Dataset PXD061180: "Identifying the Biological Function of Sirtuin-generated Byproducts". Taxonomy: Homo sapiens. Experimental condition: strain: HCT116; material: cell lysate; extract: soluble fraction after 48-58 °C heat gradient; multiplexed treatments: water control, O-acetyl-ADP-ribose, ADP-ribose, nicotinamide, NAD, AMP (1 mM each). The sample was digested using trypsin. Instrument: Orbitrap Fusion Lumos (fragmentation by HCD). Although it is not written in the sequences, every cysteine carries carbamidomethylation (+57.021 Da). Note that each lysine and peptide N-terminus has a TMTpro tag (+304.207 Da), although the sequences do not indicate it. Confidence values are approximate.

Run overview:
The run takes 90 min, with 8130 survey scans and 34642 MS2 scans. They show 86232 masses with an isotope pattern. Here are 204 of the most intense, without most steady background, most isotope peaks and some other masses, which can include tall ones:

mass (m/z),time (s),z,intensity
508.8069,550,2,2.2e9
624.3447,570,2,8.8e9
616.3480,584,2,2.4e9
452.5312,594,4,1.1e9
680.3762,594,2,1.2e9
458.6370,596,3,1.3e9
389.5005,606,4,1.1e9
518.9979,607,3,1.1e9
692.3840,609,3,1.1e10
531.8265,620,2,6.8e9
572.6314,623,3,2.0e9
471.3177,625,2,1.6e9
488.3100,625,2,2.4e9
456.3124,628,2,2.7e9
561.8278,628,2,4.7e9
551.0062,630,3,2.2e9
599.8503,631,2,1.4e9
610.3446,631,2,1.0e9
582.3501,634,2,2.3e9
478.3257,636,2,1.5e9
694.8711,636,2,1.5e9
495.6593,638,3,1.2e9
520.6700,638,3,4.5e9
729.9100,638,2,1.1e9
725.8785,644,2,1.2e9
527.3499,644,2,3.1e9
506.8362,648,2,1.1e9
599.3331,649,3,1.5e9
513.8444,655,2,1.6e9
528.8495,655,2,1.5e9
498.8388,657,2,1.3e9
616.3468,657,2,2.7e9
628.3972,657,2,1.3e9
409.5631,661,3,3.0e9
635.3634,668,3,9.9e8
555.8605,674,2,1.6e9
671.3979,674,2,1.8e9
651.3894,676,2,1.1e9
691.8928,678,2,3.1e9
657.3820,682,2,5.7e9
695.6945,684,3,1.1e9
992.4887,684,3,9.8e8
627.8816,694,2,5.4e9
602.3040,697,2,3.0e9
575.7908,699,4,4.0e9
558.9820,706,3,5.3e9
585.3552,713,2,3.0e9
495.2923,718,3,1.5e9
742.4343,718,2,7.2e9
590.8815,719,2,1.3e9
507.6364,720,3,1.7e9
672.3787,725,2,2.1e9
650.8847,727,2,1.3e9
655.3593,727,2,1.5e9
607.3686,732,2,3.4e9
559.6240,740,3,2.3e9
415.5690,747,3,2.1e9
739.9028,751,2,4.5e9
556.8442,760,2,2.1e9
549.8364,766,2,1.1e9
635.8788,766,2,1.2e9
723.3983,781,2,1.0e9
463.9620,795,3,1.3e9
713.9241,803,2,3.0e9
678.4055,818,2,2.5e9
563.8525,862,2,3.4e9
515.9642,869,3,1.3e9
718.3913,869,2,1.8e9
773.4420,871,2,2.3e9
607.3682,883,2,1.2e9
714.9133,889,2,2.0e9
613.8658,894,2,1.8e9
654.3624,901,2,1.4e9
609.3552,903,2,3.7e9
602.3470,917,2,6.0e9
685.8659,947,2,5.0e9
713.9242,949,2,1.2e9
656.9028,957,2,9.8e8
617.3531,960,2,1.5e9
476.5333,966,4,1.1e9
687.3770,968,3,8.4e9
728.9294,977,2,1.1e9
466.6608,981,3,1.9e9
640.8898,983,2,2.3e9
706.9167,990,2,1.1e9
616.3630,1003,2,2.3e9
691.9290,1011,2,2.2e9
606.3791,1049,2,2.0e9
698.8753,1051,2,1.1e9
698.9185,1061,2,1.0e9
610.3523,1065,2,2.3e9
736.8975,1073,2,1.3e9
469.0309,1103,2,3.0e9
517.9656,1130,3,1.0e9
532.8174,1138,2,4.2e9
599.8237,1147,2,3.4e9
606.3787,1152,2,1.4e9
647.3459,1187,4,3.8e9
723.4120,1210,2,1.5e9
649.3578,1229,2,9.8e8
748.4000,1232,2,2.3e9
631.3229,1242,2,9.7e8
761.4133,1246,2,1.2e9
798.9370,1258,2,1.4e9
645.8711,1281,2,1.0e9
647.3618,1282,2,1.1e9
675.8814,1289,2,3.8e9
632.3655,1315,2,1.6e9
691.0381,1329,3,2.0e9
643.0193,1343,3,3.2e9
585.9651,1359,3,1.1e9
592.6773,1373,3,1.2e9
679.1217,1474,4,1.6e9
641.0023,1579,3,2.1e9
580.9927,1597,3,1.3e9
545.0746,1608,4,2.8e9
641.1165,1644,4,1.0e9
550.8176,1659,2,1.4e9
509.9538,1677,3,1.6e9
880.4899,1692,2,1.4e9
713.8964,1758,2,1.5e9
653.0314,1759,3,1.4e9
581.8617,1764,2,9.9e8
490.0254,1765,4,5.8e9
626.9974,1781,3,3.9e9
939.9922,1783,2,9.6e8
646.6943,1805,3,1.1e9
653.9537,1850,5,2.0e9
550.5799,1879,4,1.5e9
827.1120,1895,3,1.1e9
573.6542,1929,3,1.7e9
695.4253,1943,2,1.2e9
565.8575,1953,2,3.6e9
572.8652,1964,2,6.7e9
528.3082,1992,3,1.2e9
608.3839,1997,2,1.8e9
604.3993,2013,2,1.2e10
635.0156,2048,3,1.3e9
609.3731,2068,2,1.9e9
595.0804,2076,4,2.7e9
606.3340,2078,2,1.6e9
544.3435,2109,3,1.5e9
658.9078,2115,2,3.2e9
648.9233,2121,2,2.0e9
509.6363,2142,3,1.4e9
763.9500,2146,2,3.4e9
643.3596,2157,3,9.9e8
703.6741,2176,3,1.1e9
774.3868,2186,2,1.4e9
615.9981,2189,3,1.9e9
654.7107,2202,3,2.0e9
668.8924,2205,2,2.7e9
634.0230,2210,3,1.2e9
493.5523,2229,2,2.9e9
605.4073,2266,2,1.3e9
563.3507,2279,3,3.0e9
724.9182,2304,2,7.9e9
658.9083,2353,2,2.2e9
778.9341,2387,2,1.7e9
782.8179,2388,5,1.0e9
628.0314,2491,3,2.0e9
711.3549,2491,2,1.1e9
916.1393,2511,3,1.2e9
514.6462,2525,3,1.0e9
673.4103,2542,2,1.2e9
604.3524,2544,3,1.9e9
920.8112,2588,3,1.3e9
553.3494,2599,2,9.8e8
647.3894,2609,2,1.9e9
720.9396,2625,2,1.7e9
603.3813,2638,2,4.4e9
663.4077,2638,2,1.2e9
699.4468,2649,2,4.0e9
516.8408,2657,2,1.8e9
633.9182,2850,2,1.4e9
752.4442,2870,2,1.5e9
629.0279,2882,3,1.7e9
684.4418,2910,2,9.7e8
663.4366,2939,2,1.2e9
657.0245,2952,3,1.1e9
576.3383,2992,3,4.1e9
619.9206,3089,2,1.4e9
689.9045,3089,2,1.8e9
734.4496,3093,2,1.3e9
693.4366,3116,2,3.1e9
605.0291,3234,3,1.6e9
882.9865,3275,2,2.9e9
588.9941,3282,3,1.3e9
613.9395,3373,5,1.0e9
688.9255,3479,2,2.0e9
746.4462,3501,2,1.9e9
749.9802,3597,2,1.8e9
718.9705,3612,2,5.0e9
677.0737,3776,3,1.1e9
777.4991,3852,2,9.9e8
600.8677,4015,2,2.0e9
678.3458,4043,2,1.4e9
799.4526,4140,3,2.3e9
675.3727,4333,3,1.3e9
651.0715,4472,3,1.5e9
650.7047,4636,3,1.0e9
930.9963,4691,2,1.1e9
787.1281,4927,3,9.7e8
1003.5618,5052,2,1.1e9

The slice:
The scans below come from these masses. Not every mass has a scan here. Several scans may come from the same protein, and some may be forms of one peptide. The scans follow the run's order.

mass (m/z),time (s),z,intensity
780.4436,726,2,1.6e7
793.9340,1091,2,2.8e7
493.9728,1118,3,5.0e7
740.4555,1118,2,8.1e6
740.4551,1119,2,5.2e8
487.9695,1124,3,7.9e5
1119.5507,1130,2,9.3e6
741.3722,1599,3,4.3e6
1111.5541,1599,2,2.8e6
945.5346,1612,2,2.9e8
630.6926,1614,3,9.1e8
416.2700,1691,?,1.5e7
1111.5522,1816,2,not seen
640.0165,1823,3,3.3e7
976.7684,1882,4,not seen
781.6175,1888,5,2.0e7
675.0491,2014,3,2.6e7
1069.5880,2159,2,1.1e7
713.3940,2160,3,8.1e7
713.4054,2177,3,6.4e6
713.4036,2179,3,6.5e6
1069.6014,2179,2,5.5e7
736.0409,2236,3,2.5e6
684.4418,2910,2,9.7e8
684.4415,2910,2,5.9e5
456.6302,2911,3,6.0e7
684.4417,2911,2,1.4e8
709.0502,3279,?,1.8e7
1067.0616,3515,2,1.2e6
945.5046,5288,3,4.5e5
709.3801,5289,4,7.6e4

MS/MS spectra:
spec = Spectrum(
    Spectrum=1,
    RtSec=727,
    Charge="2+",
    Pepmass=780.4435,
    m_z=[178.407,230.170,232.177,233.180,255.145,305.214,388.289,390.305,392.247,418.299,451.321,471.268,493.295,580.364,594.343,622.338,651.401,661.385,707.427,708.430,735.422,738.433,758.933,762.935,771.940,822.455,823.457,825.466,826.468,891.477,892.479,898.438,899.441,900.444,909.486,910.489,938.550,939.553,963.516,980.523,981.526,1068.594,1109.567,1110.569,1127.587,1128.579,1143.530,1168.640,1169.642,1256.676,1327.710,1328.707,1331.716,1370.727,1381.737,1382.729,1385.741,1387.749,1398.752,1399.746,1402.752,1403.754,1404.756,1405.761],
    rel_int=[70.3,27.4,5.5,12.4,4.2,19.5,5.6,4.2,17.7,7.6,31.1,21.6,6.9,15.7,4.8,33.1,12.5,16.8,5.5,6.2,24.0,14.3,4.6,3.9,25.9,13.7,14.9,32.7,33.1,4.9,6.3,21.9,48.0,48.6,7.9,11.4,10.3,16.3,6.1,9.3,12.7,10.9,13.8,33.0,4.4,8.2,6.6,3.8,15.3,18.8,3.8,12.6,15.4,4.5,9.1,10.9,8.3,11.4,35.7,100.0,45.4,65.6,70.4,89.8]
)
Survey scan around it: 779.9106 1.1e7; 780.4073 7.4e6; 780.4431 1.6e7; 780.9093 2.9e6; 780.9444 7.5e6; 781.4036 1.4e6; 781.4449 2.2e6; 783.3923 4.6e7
Candidate: STEISSAEK
Match confidence: near certain, 99%
Fragment annotation: 305.21 tag ion, 392.25 b1, 451.32 y1, 493.30 b2, 580.36 y2, 594.34 a3, 622.34 b3, 651.40 y3, 707.43 a4, 735.42 b4, 738.43 y4, 822.46 b5, 825.47 y5, 826.47 y5 isotope, 891.48 b6-18, 909.49 b6, 938.55 y6, 980.52 b7, 1109.57 b8, 1168.64 y8

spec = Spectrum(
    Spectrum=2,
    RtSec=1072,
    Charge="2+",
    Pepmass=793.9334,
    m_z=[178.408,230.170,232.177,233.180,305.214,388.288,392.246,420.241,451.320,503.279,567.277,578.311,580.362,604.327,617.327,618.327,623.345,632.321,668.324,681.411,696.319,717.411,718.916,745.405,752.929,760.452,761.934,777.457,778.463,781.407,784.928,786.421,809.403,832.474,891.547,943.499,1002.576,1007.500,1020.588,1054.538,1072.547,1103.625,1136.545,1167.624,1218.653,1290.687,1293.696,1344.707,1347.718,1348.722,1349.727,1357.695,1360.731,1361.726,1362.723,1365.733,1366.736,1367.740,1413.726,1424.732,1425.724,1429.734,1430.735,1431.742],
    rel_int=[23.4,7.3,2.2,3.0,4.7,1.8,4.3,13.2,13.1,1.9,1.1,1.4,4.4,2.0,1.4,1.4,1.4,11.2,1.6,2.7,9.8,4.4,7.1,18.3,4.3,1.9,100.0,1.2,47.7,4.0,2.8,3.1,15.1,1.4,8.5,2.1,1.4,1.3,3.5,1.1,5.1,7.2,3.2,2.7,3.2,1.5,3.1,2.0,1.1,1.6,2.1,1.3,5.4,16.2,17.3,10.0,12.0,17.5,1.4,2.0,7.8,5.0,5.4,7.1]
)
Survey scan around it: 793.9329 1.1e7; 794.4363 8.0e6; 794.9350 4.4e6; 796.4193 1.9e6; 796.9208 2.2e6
Candidate: DM[Oxidation]ELPTEK
Match confidence: near certain, 99%
Fragment annotation: 305.21 tag ion, 392.25 a1, 420.24 b1, 451.32 y1, 503.28 b2-64, 567.28 b2, 580.36 y2, 632.32 b3-64, 668.32 a3, 681.41 y3, 696.32 b3, 745.41 b4-64, 760.45 y4-18, 761.93 p-64^2, 778.46 y4, 781.41 a4, 784.93 p-18^2, 809.40 b4, 891.55 y5, 943.50 b6-64, 1002.58 y6-18, 1007.50 b6, 1020.59 y6, 1072.55 b7-64, 1103.63 y7-64, 1136.55 b7, 1167.62 y7

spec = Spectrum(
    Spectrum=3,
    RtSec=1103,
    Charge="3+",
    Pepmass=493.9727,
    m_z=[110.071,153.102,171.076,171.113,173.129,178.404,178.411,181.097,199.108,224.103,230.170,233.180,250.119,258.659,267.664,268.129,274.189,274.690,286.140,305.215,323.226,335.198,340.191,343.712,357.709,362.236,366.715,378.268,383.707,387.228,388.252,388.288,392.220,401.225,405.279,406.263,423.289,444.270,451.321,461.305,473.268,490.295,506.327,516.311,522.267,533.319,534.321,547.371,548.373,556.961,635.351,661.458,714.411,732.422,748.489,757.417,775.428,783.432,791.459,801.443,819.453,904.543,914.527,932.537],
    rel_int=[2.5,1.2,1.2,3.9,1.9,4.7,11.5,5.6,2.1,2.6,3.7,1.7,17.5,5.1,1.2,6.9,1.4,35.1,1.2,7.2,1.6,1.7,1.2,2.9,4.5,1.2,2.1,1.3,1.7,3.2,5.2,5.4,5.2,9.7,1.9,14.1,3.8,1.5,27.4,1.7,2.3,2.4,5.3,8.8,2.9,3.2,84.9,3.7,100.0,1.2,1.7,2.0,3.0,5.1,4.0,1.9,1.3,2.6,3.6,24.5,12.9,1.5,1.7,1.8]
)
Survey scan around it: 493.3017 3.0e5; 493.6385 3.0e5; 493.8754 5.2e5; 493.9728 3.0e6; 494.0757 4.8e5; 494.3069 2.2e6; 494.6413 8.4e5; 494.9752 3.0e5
Candidate: TQPTSLPK
Match confidence: near certain, 99%
Fragment annotation: 171.11 internal-PT-28, 181.10 internal-PT-18, 199.11 internal-PT, 268.13 internal-PTS-18, 274.69 y2^2, 286.14 internal-PTS, 305.22 tag ion, 378.27 a1, 406.26 b1, 451.32 y1, 506.33 a2, 516.31 b2-18, 534.32 b2, 548.37 y2, 661.46 y3, 714.41 b4-18, 732.42 b4, 748.49 y4, 791.46 a5, 801.44 b5-18, 819.45 b5, 904.54 a6, 914.53 b6-18, 932.54 b6

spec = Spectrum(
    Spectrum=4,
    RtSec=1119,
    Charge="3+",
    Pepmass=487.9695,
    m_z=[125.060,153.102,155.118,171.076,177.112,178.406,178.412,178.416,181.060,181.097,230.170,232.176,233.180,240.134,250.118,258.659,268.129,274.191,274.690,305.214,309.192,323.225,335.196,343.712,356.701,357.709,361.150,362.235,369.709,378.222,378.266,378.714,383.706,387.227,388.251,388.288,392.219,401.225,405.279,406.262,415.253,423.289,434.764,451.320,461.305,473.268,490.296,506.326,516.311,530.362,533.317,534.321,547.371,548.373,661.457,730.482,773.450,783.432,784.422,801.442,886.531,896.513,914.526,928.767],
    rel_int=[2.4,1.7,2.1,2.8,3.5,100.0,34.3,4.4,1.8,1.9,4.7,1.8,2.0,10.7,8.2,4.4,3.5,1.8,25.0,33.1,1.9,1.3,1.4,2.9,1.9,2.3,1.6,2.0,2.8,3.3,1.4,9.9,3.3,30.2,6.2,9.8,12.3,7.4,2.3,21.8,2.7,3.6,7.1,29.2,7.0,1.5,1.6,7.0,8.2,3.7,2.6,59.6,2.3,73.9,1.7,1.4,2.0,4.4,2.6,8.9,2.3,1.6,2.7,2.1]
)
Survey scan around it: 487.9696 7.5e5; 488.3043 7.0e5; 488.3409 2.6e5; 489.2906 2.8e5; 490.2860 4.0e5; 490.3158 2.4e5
Relative to scan 3, this peptide measures about 18.01 Da lighter. Recurring here: scan 3's b1, b2, y1, y2, y2^2 and y3. Shifted by that mass: scan 3's b5 to 801.44, b6 to 914.53.
Candidate: TQPT[Dehydrated]SLPK
Match confidence: likely, 65%
Alternative assignments: TQPTS[Dehydrated]LPK (long shot, 25%)
Too few site-determining ions to place the modification firmly.
Fragment annotation for the leading candidate: 153.10 internal-PT[Dehydrated]-28, 171.08 internal-T[Dehydrated]S, 181.10 internal-PT[Dehydrated], 250.12 internal-PT[Dehydrated]S-18, 268.13 internal-PT[Dehydrated]S, 274.69 y2^2, 305.21 tag ion, 378.27 a1, 406.26 b1, 451.32 y1, 506.33 a2, 516.31 b2-18, 530.36 y2-18, 534.32 b2, 548.37 y2, 661.46 y3, 730.48 y4-18, 773.45 a5, 783.43 b5-18, 784.42 b5-17, 801.44 b5, 886.53 a6, 896.51 b6-18, 914.53 b6

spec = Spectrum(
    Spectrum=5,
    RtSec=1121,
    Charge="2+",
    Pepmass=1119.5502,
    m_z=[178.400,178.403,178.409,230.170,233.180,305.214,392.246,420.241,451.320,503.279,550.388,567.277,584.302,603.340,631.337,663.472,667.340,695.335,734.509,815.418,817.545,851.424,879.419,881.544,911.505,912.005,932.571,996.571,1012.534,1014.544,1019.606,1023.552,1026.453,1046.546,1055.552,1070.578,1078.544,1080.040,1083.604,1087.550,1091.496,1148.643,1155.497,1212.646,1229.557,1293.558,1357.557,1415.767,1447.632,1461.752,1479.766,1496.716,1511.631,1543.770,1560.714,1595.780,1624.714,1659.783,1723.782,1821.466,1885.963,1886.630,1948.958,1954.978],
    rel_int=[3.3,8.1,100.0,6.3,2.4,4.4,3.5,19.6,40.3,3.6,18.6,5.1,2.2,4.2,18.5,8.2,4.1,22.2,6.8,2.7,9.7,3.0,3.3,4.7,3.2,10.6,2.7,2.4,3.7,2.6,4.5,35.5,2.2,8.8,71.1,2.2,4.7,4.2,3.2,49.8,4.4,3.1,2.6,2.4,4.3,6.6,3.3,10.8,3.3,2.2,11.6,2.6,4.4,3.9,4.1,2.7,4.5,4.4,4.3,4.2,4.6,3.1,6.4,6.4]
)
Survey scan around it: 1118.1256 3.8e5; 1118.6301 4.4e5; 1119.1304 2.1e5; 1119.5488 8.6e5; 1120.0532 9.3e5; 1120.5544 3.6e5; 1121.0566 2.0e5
Candidate: DMQPSM[Dioxidation]ESDM[Oxidation]ALVK
Match confidence: likely, 65%
Alternative assignments: DM[Dioxidation]QPSMESDM[Oxidation]ALVK (long shot, 25%)
Too few site-determining ions to place the modification firmly.
Fragment annotation for the leading candidate: 305.21 tag ion, 392.25 a1, 420.24 b1, 451.32 y1, 550.39 y2, 663.47 y3, 734.51 y4, 817.55 y5-64, 881.54 y5, 932.57 y6-64, 996.57 y6, 1019.61 y7-64, 1026.45 b6, 1083.60 y7, 1087.55 p-64^2, 1148.64 y8-64, 1155.50 b7, 1212.65 y8, 1357.56 b9, 1511.63 b11-64, 1624.71 b12-64, 1723.78 b13-64

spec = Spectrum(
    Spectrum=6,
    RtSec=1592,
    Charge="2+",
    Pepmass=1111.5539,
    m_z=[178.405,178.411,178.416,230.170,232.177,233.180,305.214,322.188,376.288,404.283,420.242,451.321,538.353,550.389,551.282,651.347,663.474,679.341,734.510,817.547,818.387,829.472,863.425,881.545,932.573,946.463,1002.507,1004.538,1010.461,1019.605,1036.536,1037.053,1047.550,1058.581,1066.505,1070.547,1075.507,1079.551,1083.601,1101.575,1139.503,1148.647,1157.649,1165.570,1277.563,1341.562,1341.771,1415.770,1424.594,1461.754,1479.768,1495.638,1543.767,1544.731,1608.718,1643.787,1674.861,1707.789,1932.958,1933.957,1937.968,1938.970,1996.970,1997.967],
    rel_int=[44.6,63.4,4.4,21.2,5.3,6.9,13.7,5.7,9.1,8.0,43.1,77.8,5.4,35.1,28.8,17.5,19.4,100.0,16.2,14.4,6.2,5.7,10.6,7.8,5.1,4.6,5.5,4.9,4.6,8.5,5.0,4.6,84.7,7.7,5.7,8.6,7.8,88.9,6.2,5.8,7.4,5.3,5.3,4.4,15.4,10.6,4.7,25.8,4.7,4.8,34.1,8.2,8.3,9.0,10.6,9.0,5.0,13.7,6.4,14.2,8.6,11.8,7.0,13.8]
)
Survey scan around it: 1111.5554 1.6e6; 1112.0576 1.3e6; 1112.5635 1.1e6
Candidate: DMQPSM[Oxidation]ESDM[Oxidation]ALVK
Match confidence: near certain, 99%
Fragment annotation: 305.21 tag ion, 420.24 b1, 451.32 y1, 550.39 y2, 551.28 b2, 651.35 a3, 663.47 y3, 679.34 b3, 734.51 y4, 817.55 y5-64, 863.43 b5, 881.55 y5, 932.57 y6-64, 946.46 b6-64, 1010.46 b6, 1019.61 y7-64, 1075.51 b7-64, 1079.55 p-64^2, 1083.60 y7, 1139.50 b7, 1148.65 y8-64, 1277.56 b9-64, 1341.56 b9, 1424.59 b10-64, 1479.77 y11-64, 1495.64 b11-64, 1543.77 y11, 1608.72 b12-64, 1707.79 b13-64

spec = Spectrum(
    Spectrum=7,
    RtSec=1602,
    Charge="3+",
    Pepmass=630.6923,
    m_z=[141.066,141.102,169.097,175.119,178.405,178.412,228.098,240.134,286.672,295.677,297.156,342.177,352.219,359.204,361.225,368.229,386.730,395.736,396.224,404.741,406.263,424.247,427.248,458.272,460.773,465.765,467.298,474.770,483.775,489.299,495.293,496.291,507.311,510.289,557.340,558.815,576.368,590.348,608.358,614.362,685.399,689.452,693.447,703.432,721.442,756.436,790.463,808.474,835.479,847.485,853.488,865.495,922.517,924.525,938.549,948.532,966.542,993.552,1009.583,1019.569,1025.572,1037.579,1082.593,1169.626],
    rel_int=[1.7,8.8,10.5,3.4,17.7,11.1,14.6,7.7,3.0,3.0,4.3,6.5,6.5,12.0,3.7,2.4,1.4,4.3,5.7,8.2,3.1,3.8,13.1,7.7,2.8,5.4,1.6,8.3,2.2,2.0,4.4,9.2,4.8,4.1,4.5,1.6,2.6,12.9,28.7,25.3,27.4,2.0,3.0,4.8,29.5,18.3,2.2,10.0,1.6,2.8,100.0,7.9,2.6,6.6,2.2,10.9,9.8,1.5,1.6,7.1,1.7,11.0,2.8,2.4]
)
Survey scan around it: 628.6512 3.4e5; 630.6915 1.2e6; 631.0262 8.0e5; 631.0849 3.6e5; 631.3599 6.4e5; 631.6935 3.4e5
Candidate: TTTLSGTAPAAGVVPSR
Match confidence: near certain, 99%
Fragment annotation: 141.10 internal-AP-28, 169.10 internal-AP, 175.12 y1, 240.13 internal-APA, 297.16 internal-PAAG, 342.18 y3-17, 359.20 y3, 396.22 internal-PAAGV, 406.26 b1, 427.25 y9^2, 458.27 y4, 489.30 b2-18, 495.29 internal-PAAGVV, 507.31 b2, 557.34 y5, 590.35 b3-18, 608.36 b3, 614.36 y6, 685.40 y7, 693.45 a4, 703.43 b4-18, 721.44 b4, 756.44 y8, 790.46 b5-18, 808.47 b5, 835.48 y9-18, 847.49 b6-18, 853.49 y9, 865.50 b6, 924.53 y10, 938.55 a7, 948.53 b7-18, 966.54 b7, 1009.58 a8, 1019.57 b8-18, 1025.57 y11, 1037.58 b8, 1082.59 y12, 1169.63 y13

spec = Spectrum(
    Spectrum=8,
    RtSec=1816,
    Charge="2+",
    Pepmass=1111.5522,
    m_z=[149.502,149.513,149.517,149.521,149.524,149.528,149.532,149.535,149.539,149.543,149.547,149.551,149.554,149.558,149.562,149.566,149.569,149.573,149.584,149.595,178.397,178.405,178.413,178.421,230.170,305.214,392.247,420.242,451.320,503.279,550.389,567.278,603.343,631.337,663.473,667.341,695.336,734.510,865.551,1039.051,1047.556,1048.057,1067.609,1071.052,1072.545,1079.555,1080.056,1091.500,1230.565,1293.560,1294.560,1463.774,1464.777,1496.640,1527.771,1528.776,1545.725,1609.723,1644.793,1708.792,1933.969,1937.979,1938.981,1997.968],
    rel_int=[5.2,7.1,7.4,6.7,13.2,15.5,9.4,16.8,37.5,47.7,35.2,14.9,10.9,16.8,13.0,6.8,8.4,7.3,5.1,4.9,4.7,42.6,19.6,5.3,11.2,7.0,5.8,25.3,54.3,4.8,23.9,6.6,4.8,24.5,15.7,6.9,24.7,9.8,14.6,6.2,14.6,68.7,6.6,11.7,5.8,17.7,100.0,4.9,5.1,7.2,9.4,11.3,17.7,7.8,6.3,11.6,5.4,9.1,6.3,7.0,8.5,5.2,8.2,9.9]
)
The same precursor as scan 6, but 4 min later. A modification may sit on another residue here, which would move the fragments between the two sites. Recurring here: that scan's b1, y1, y2, y3 and y4.
Candidate: DM[Oxidation]QPSM[Oxidation]ESDMALVK
Match confidence: near certain, 99%
Fragment annotation: 305.21 tag ion, 392.25 a1, 420.24 b1, 451.32 y1, 503.28 b2-64, 550.39 y2, 567.28 b2, 631.34 b3-64, 663.47 y3, 667.34 a3, 695.34 b3, 734.51 y4, 865.55 y5, 1067.61 y7, 1079.56 p-64^2, 1091.50 b7-64, 1293.56 b9-64, 1294.56 b9-64 isotope, 1463.77 y11-64, 1464.78 y11-64 isotope, 1527.77 y11, 1528.78 y11 isotope

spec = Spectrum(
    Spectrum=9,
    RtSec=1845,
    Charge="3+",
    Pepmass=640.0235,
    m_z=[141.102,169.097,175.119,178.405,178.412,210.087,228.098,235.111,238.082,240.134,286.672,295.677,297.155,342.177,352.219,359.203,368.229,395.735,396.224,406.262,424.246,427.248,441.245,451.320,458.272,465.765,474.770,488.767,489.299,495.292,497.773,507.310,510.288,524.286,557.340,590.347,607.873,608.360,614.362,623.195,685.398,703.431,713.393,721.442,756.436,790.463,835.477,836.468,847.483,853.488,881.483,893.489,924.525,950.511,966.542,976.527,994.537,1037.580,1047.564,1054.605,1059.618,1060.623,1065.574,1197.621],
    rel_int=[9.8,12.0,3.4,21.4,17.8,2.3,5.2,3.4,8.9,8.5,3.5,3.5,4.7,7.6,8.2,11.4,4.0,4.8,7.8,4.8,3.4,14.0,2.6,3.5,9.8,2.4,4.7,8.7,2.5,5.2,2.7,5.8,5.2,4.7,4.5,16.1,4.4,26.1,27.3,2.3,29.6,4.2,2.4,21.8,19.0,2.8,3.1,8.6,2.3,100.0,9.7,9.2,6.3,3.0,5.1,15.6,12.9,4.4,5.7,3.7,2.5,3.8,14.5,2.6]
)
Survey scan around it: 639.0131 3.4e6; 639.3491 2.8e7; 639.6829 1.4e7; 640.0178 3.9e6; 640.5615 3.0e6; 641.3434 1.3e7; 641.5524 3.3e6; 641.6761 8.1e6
Compared with scan 7, the neutral mass is about 27.99 Da heavier. The peaks in common include that scan's y4, y5, y6, y7, y8, y9, y9^2 and y10. Moved by the same mass: scan 7's b5 to 836.47, b6 to 893.49, b7 to 994.54, b8 to 1065.57, y13 to 1197.62.
Candidate: TTTLS[Formyl]GTAPAAGVVPSR
Match confidence: toss-up, 60%
Alternative assignments: TTTLSGT[Formyl]APAAGVVPSR (long shot, 25%)
Too few site-determining ions to place the modification firmly.
Fragment annotation for the leading candidate: 141.10 internal-AP-28, 169.10 internal-AP, 175.12 y1, 240.13 internal-APA, 297.16 internal-PAAG, 342.18 y3-17, 359.20 y3, 396.22 internal-PAAGV, 406.26 b1, 427.25 y9^2, 441.25 y4-17, 458.27 y4, 489.30 b2-18, 495.29 internal-PAAGVV, 507.31 b2, 557.34 y5, 590.35 b3-18, 608.36 b3, 614.36 y6, 685.40 y7, 703.43 b4-18, 721.44 b4, 756.44 y8, 835.48 y9-18, 836.47 b5, 853.49 y9, 893.49 b6, 924.53 y10, 966.54 a7, 976.53 b7-18, 994.54 b7, 1037.58 a8, 1047.56 b8-18, 1065.57 b8, 1197.62 y13

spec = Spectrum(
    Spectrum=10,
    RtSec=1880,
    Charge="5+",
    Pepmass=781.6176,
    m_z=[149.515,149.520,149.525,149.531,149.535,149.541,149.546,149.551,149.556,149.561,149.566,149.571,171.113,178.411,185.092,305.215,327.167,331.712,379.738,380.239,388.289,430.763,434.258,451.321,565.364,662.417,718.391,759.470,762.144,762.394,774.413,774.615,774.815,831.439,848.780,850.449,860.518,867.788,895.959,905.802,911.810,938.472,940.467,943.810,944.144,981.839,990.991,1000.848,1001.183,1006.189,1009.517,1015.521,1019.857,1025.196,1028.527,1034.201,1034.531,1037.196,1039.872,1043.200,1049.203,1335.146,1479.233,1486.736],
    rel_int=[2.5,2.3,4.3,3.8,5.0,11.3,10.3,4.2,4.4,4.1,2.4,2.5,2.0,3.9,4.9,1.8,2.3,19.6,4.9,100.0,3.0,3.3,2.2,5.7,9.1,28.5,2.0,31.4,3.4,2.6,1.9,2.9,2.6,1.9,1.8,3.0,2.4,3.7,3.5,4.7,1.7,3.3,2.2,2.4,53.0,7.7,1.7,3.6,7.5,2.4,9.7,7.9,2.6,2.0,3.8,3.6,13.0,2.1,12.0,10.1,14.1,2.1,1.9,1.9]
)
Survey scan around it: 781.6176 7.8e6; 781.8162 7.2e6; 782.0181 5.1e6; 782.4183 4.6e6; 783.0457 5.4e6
Candidate: ELSSETSGIARPEEGRPVVSGTGNDITTPPNK
Match confidence: very likely, 90%
Fragment annotation: 171.11 internal-GI, 305.22 tag ion, 331.71 y3^2, 380.24 y4^2, 430.76 y5^2, 434.26 b1, 451.32 y1, 565.36 y2, 662.42 y3, 718.39 b11^2, 759.47 y4, 831.44 b13^2, 848.78 b22^3, 850.45 b5, 860.52 y5, 867.79 b23^3, 895.96 b14^2, 905.80 b24^3, 944.14 b25^3, 981.84 b26^3, 1015.52 b27^3, 1049.20 b28^3

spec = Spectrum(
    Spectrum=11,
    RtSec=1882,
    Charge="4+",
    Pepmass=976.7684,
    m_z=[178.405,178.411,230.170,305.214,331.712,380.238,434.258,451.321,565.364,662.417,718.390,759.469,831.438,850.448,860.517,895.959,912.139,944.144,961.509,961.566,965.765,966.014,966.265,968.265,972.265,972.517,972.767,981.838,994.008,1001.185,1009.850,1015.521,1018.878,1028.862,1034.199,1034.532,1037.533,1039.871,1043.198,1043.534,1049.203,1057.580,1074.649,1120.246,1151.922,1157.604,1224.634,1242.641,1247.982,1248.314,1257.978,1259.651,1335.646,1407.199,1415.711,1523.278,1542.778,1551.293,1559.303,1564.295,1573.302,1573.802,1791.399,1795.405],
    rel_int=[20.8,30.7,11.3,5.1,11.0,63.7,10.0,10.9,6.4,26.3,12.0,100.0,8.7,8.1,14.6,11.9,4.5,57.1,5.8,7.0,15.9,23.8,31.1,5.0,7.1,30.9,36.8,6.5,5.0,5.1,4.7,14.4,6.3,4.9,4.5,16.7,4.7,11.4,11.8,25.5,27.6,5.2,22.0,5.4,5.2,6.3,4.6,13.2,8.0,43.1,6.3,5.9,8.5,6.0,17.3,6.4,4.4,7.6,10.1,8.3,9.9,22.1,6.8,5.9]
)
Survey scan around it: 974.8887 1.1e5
Same neutral mass as scan 10, at another charge and at about the same time. Recurring here: scan 10's b28^3, y1, y2, y3, y3^2, y4, y4^2 and y5.
Candidate: ELSSETSGIARPEEGRPVVSGTGNDITTPPNK
Match confidence: very likely, 90%
Fragment annotation: 305.21 tag ion, 331.71 y3^2, 380.24 y4^2, 434.26 b1, 451.32 y1, 565.36 y2, 662.42 y3, 718.39 b11^2, 759.47 y4, 831.44 b13^2, 850.45 b5, 860.52 y5, 895.96 b14^2, 944.14 b25^3, 961.57 y6, 972.27 p-18^4, 972.52 p-17^4, 972.77 p-17^4 isotope, 981.84 b26^3, 994.01 b16-17^2, 1015.52 b27^3, 1018.88 y27^3, 1049.20 b28^3, 1057.58 y18^2, 1074.65 y7, 1151.92 b31^3, 1157.60 y31^3, 1407.20 b25-17^2, 1415.71 b25^2, 1564.30 b28-18^2, 1573.30 b28^2, 1573.80 b28^2 isotope

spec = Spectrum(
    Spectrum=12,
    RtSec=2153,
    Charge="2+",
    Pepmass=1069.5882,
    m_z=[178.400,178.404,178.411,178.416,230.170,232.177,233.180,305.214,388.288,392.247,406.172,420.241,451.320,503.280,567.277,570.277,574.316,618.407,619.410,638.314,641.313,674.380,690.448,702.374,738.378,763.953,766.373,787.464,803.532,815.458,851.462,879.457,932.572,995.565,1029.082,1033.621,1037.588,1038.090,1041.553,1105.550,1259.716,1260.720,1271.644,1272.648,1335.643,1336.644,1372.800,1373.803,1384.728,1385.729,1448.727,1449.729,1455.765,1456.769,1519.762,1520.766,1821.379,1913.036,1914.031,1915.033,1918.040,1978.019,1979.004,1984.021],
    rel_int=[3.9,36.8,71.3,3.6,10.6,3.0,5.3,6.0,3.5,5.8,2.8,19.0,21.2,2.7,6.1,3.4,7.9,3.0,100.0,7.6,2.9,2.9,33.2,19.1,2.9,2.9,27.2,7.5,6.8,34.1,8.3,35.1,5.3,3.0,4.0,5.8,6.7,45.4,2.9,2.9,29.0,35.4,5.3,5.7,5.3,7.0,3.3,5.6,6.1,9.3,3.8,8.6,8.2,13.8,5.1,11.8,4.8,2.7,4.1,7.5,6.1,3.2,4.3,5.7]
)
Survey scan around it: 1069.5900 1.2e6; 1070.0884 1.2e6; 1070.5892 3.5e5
Candidate: DM[Oxidation]AQLPETEIAPAK
Match confidence: near certain, 99%
Fragment annotation: 305.21 tag ion, 392.25 a1, 420.24 b1, 451.32 y1, 503.28 b2-64, 567.28 b2, 570.28 internal-PETEI, 574.32 b3-64, 619.41 y3, 638.31 b3, 641.31 internal-PETEIA, 690.45 y4, 702.37 b4-64, 738.38 a4, 766.37 b4, 803.53 y5, 815.46 b5-64, 851.46 y13-17^2, 879.46 b5, 932.57 y6, 1033.62 y7, 1037.59 p-64^2, 1041.55 b7-64, 1105.55 b7, 1259.72 y9, 1260.72 y9 isotope, 1271.64 b9-64, 1272.65 b9-64 isotope, 1335.64 b9, 1336.64 b9 isotope, 1372.80 y10, 1384.73 b10-64, 1385.73 b10-64 isotope, 1448.73 b10, 1455.77 b11-64, 1456.77 b11-64 isotope, 1519.76 b11

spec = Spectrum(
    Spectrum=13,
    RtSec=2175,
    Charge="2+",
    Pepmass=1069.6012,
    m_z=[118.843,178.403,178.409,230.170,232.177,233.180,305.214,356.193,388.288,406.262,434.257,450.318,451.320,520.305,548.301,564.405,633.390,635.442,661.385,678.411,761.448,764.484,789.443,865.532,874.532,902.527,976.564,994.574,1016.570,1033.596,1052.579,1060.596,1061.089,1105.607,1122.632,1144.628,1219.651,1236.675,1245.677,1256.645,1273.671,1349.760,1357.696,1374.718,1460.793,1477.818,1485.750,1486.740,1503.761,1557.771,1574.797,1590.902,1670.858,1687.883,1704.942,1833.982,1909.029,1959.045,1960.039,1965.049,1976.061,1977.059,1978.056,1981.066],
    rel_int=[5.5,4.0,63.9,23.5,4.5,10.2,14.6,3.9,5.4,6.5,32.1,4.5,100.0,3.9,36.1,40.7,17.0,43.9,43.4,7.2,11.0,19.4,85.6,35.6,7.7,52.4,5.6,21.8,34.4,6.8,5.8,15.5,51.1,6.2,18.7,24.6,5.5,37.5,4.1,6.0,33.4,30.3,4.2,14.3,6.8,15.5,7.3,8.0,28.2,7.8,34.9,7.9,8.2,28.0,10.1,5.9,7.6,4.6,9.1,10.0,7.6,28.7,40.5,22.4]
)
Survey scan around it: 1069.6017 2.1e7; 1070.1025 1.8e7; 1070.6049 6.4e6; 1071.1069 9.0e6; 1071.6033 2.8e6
Candidate: ENLQLNQETEAIK
Match confidence: near certain, 99%
Fragment annotation: 305.21 tag ion, 356.19 internal-NLQ, 406.26 a1, 434.26 b1, 451.32 y1, 520.31 a2, 548.30 b2, 564.41 y2, 633.39 a3, 635.44 y3, 661.39 b3, 761.45 a4, 764.48 y4, 789.44 b4, 865.53 y5, 874.53 a5, 902.53 b5, 976.56 y6-18, 994.57 y6, 1016.57 b6, 1060.60 p-18^2, 1061.09 p-17^2, 1105.61 y7-17, 1122.63 y7, 1144.63 b7, 1219.65 y8-17, 1236.68 y8, 1245.68 a8, 1256.65 b8-17, 1273.67 b8, 1349.76 y9, 1357.70 b9-17, 1374.72 b9, 1460.79 y10-17, 1477.82 y10, 1485.75 b10-18, 1486.74 b10-17, 1503.76 b10, 1557.77 b11-17, 1574.80 b11, 1590.90 y11, 1670.86 b12-17, 1687.88 b12, 1704.94 y12

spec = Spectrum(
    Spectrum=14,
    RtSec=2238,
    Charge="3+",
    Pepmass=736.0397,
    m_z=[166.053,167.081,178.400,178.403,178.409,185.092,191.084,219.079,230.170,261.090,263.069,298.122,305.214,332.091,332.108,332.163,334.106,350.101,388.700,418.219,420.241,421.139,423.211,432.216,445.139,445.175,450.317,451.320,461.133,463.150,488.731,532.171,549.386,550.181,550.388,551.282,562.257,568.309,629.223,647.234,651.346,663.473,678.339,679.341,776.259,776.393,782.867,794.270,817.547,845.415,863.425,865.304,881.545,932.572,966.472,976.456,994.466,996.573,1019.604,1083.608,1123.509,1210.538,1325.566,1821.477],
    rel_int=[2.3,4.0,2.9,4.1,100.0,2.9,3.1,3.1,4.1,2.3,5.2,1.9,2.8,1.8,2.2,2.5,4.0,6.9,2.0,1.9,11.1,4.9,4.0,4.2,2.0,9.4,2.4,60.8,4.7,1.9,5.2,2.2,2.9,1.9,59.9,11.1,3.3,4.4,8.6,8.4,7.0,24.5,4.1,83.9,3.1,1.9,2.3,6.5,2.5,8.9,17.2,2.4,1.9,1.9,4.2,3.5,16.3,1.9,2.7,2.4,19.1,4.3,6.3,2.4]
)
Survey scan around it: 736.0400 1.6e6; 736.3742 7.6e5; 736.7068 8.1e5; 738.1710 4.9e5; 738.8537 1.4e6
Relative to scan 8, this peptide measures about 15.99 Da lighter. Recurring here: scan 8's b1, y1, y2 and y3. Shifted by that mass: scan 8's b2 to 551.28, b3 to 679.34.
Candidate: DMQPSMESDM[Oxidation]ALVK
Match confidence: near certain, 99%
Fragment annotation: 167.08 internal-PS-18, 185.09 internal-PS, 191.08 internal-SM-28, 219.08 internal-SM, 261.09 internal-ME, 263.07 internal-DM[Oxidation], 305.21 tag ion, 332.09 internal-SDM[Oxidation]-18, 332.11 internal-ESD, 332.16 internal-M[Oxidation]AL, 334.11 internal-DM[Oxidation]A, 350.10 internal-SDM[Oxidation], 420.24 b1, 421.14 internal-SDM[Oxidation]A, 445.18 internal-PSME, 451.32 y1, 463.15 internal-MESD, 550.39 y2, 551.28 b2, 647.23 internal-PSMESD, 651.35 a3, 663.47 y3, 679.34 b3, 776.39 b4, 817.55 y5-64, 845.42 b5-18, 863.43 b5, 881.55 y5, 932.57 y6-64, 966.47 a6, 976.46 b6-18, 994.47 b6, 996.57 y6, 1019.60 y7-64, 1083.61 y7, 1123.51 b7, 1210.54 b8, 1325.57 b9

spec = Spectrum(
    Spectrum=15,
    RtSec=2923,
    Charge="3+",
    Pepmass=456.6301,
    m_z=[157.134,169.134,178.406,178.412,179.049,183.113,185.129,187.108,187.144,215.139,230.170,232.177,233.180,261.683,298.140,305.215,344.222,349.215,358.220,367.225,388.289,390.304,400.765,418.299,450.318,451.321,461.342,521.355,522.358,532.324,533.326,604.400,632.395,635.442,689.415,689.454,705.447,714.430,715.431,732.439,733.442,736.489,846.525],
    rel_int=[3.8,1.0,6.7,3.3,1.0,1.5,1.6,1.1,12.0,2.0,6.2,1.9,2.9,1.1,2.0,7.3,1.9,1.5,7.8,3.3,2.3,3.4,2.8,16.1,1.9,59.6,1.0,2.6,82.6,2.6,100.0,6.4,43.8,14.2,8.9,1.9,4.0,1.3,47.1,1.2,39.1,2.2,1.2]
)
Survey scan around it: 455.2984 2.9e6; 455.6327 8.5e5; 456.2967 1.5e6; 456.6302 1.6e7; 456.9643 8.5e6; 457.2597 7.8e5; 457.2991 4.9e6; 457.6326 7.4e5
Candidate: LDVTLAK
Match confidence: near certain, 99%
Fragment annotation: 157.13 internal-LA-28, 185.13 internal-LA, 187.14 internal-TL-28, 215.14 internal-TL, 261.68 y2^2, 305.22 tag ion, 390.30 a1, 418.30 b1, 451.32 y1, 522.36 y2, 533.33 b2, 604.40 a3, 632.40 b3, 635.44 y3, 705.45 a4, 715.43 b4-18, 733.44 b4, 736.49 y4, 846.53 b5

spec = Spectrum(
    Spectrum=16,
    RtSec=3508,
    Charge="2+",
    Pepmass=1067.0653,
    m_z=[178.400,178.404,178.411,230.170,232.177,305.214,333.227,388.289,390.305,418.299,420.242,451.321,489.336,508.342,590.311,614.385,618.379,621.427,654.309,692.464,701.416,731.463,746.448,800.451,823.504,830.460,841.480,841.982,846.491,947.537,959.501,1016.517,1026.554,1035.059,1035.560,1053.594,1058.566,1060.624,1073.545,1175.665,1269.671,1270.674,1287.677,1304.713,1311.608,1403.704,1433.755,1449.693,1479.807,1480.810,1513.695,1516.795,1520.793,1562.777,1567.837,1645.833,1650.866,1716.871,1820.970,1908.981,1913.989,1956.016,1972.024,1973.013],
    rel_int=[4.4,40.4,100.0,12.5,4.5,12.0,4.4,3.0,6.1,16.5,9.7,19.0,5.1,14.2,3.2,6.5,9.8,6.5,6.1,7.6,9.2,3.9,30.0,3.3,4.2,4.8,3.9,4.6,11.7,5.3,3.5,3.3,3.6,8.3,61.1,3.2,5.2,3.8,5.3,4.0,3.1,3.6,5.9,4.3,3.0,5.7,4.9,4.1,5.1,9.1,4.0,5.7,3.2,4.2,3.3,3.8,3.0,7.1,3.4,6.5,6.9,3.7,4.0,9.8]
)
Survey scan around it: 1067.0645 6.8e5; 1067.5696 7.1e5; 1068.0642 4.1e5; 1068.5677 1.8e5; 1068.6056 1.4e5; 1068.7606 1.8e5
Candidate: DM[Oxidation]SPLSETEMALGK
Match confidence: very likely, 90%
Fragment annotation: 305.21 tag ion, 420.24 b1, 451.32 y1, 508.34 y2, 590.31 b3-64, 621.43 y3, 654.31 b3, 692.46 y4, 800.45 b5-64, 823.50 y5, 1016.52 b7-64, 1035.06 p-64^2, 1053.59 y7, 1269.67 y9, 1270.67 y9 isotope, 1479.81 y11, 1480.81 y11 isotope

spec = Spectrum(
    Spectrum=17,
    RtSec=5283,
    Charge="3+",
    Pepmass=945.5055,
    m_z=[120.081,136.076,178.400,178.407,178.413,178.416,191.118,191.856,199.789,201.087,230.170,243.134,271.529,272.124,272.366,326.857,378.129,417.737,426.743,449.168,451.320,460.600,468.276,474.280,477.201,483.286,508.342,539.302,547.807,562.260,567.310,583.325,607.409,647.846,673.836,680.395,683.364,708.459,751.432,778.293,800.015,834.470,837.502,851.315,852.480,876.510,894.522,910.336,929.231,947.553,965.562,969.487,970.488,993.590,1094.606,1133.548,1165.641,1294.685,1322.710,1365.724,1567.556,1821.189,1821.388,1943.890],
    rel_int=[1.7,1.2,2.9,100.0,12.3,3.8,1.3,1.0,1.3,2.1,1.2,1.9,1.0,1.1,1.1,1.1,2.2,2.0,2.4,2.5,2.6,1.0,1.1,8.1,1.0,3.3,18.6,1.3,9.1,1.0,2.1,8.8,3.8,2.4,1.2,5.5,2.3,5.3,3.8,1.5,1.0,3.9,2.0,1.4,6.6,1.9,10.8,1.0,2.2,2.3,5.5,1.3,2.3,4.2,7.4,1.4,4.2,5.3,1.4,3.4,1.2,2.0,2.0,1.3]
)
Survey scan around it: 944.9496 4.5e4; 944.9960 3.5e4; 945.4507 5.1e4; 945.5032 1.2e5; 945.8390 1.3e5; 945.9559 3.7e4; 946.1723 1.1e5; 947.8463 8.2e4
Candidate: DFIATLEAEAFDDVVGETVGK
Match confidence: near certain, 99%
Fragment annotation: 120.08 immonium F, 272.12 internal-AEA, 378.13 internal-FDD, 449.17 internal-AFDD, 451.32 y1, 477.20 internal-FDDV, 508.34 y2, 567.31 b2, 607.41 y3, 680.40 b3, 708.46 y4, 751.43 b4, 834.47 b5-18, 837.50 y5, 852.48 b5, 876.51 y6-18, 894.52 y6, 947.55 b6-18, 965.56 b6, 993.59 y7, 1094.61 b7, 1165.64 b8, 1294.69 b9, 1322.71 y10, 1365.72 b10

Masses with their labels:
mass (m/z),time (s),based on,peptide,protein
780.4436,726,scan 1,STEISSAEK,MAP4
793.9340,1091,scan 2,DM[Oxidation]ELPTEK,MAP4
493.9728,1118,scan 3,TQPTSLPK,MAP4
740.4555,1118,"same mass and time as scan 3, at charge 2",TQPTSLPK,MAP4
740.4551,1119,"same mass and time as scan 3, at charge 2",TQPTSLPK,MAP4
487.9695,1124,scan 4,TQPT[Dehydrated]SLPK (site uncertain),MAP4
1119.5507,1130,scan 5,DMQPSM[Dioxidation]ESDM[Oxidation]ALVK (site uncertain),MAP4
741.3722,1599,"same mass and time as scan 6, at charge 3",DMQPSM[Oxidation]ESDM[Oxidation]ALVK,MAP4
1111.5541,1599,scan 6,DMQPSM[Oxidation]ESDM[Oxidation]ALVK,MAP4
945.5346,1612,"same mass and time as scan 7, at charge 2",TTTLSGTAPAAGVVPSR,MAP4
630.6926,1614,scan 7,TTTLSGTAPAAGVVPSR,MAP4
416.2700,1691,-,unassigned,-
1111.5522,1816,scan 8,DM[Oxidation]QPSM[Oxidation]ESDMALVK,MAP4
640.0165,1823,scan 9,TTTLS[Formyl]GTAPAAGVVPSR (site uncertain),MAP4
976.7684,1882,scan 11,ELSSETSGIARPEEGRPVVSGTGNDITTPPNK,MAP4
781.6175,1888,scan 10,ELSSETSGIARPEEGRPVVSGTGNDITTPPNK,MAP4
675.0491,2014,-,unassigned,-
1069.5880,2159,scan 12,DM[Oxidation]AQLPETEIAPAK,MAP4
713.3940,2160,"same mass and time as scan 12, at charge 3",DM[Oxidation]AQLPETEIAPAK,MAP4
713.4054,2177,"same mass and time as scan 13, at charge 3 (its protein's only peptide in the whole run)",ENLQLNQETEAIK,PTER (rests on one peptide)
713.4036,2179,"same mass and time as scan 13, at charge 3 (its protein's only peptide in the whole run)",ENLQLNQETEAIK,PTER (rests on one peptide)
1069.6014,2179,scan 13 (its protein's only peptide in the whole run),ENLQLNQETEAIK,PTER (rests on one peptide)
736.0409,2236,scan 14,DMQPSMESDM[Oxidation]ALVK,MAP4
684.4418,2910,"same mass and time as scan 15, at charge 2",LDVTLAK,MAP4
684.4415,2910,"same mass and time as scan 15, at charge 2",LDVTLAK,MAP4
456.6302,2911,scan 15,LDVTLAK,MAP4
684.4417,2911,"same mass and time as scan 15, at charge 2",LDVTLAK,MAP4
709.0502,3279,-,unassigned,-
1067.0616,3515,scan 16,DM[Oxidation]SPLSETEMALGK,MAP4
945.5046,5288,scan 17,DFIATLEAEAFDDVVGETVGK,MAP4
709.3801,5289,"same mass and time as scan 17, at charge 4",DFIATLEAEAFDDVVGETVGK,MAP4

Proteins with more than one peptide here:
- Scans 1, 2, 3, 4, 5, 6, 7, 8, 9, 10, 11, 12, 14, 15, 16 and 17: 10 peptides of Microtubule-associated protein 4 (MAP4, P27816). These scans cover residues 24-44, 284-312, 427-435, 477-490, 505-518, 660-691, 719-726 and 872-888 of its 1152 residues.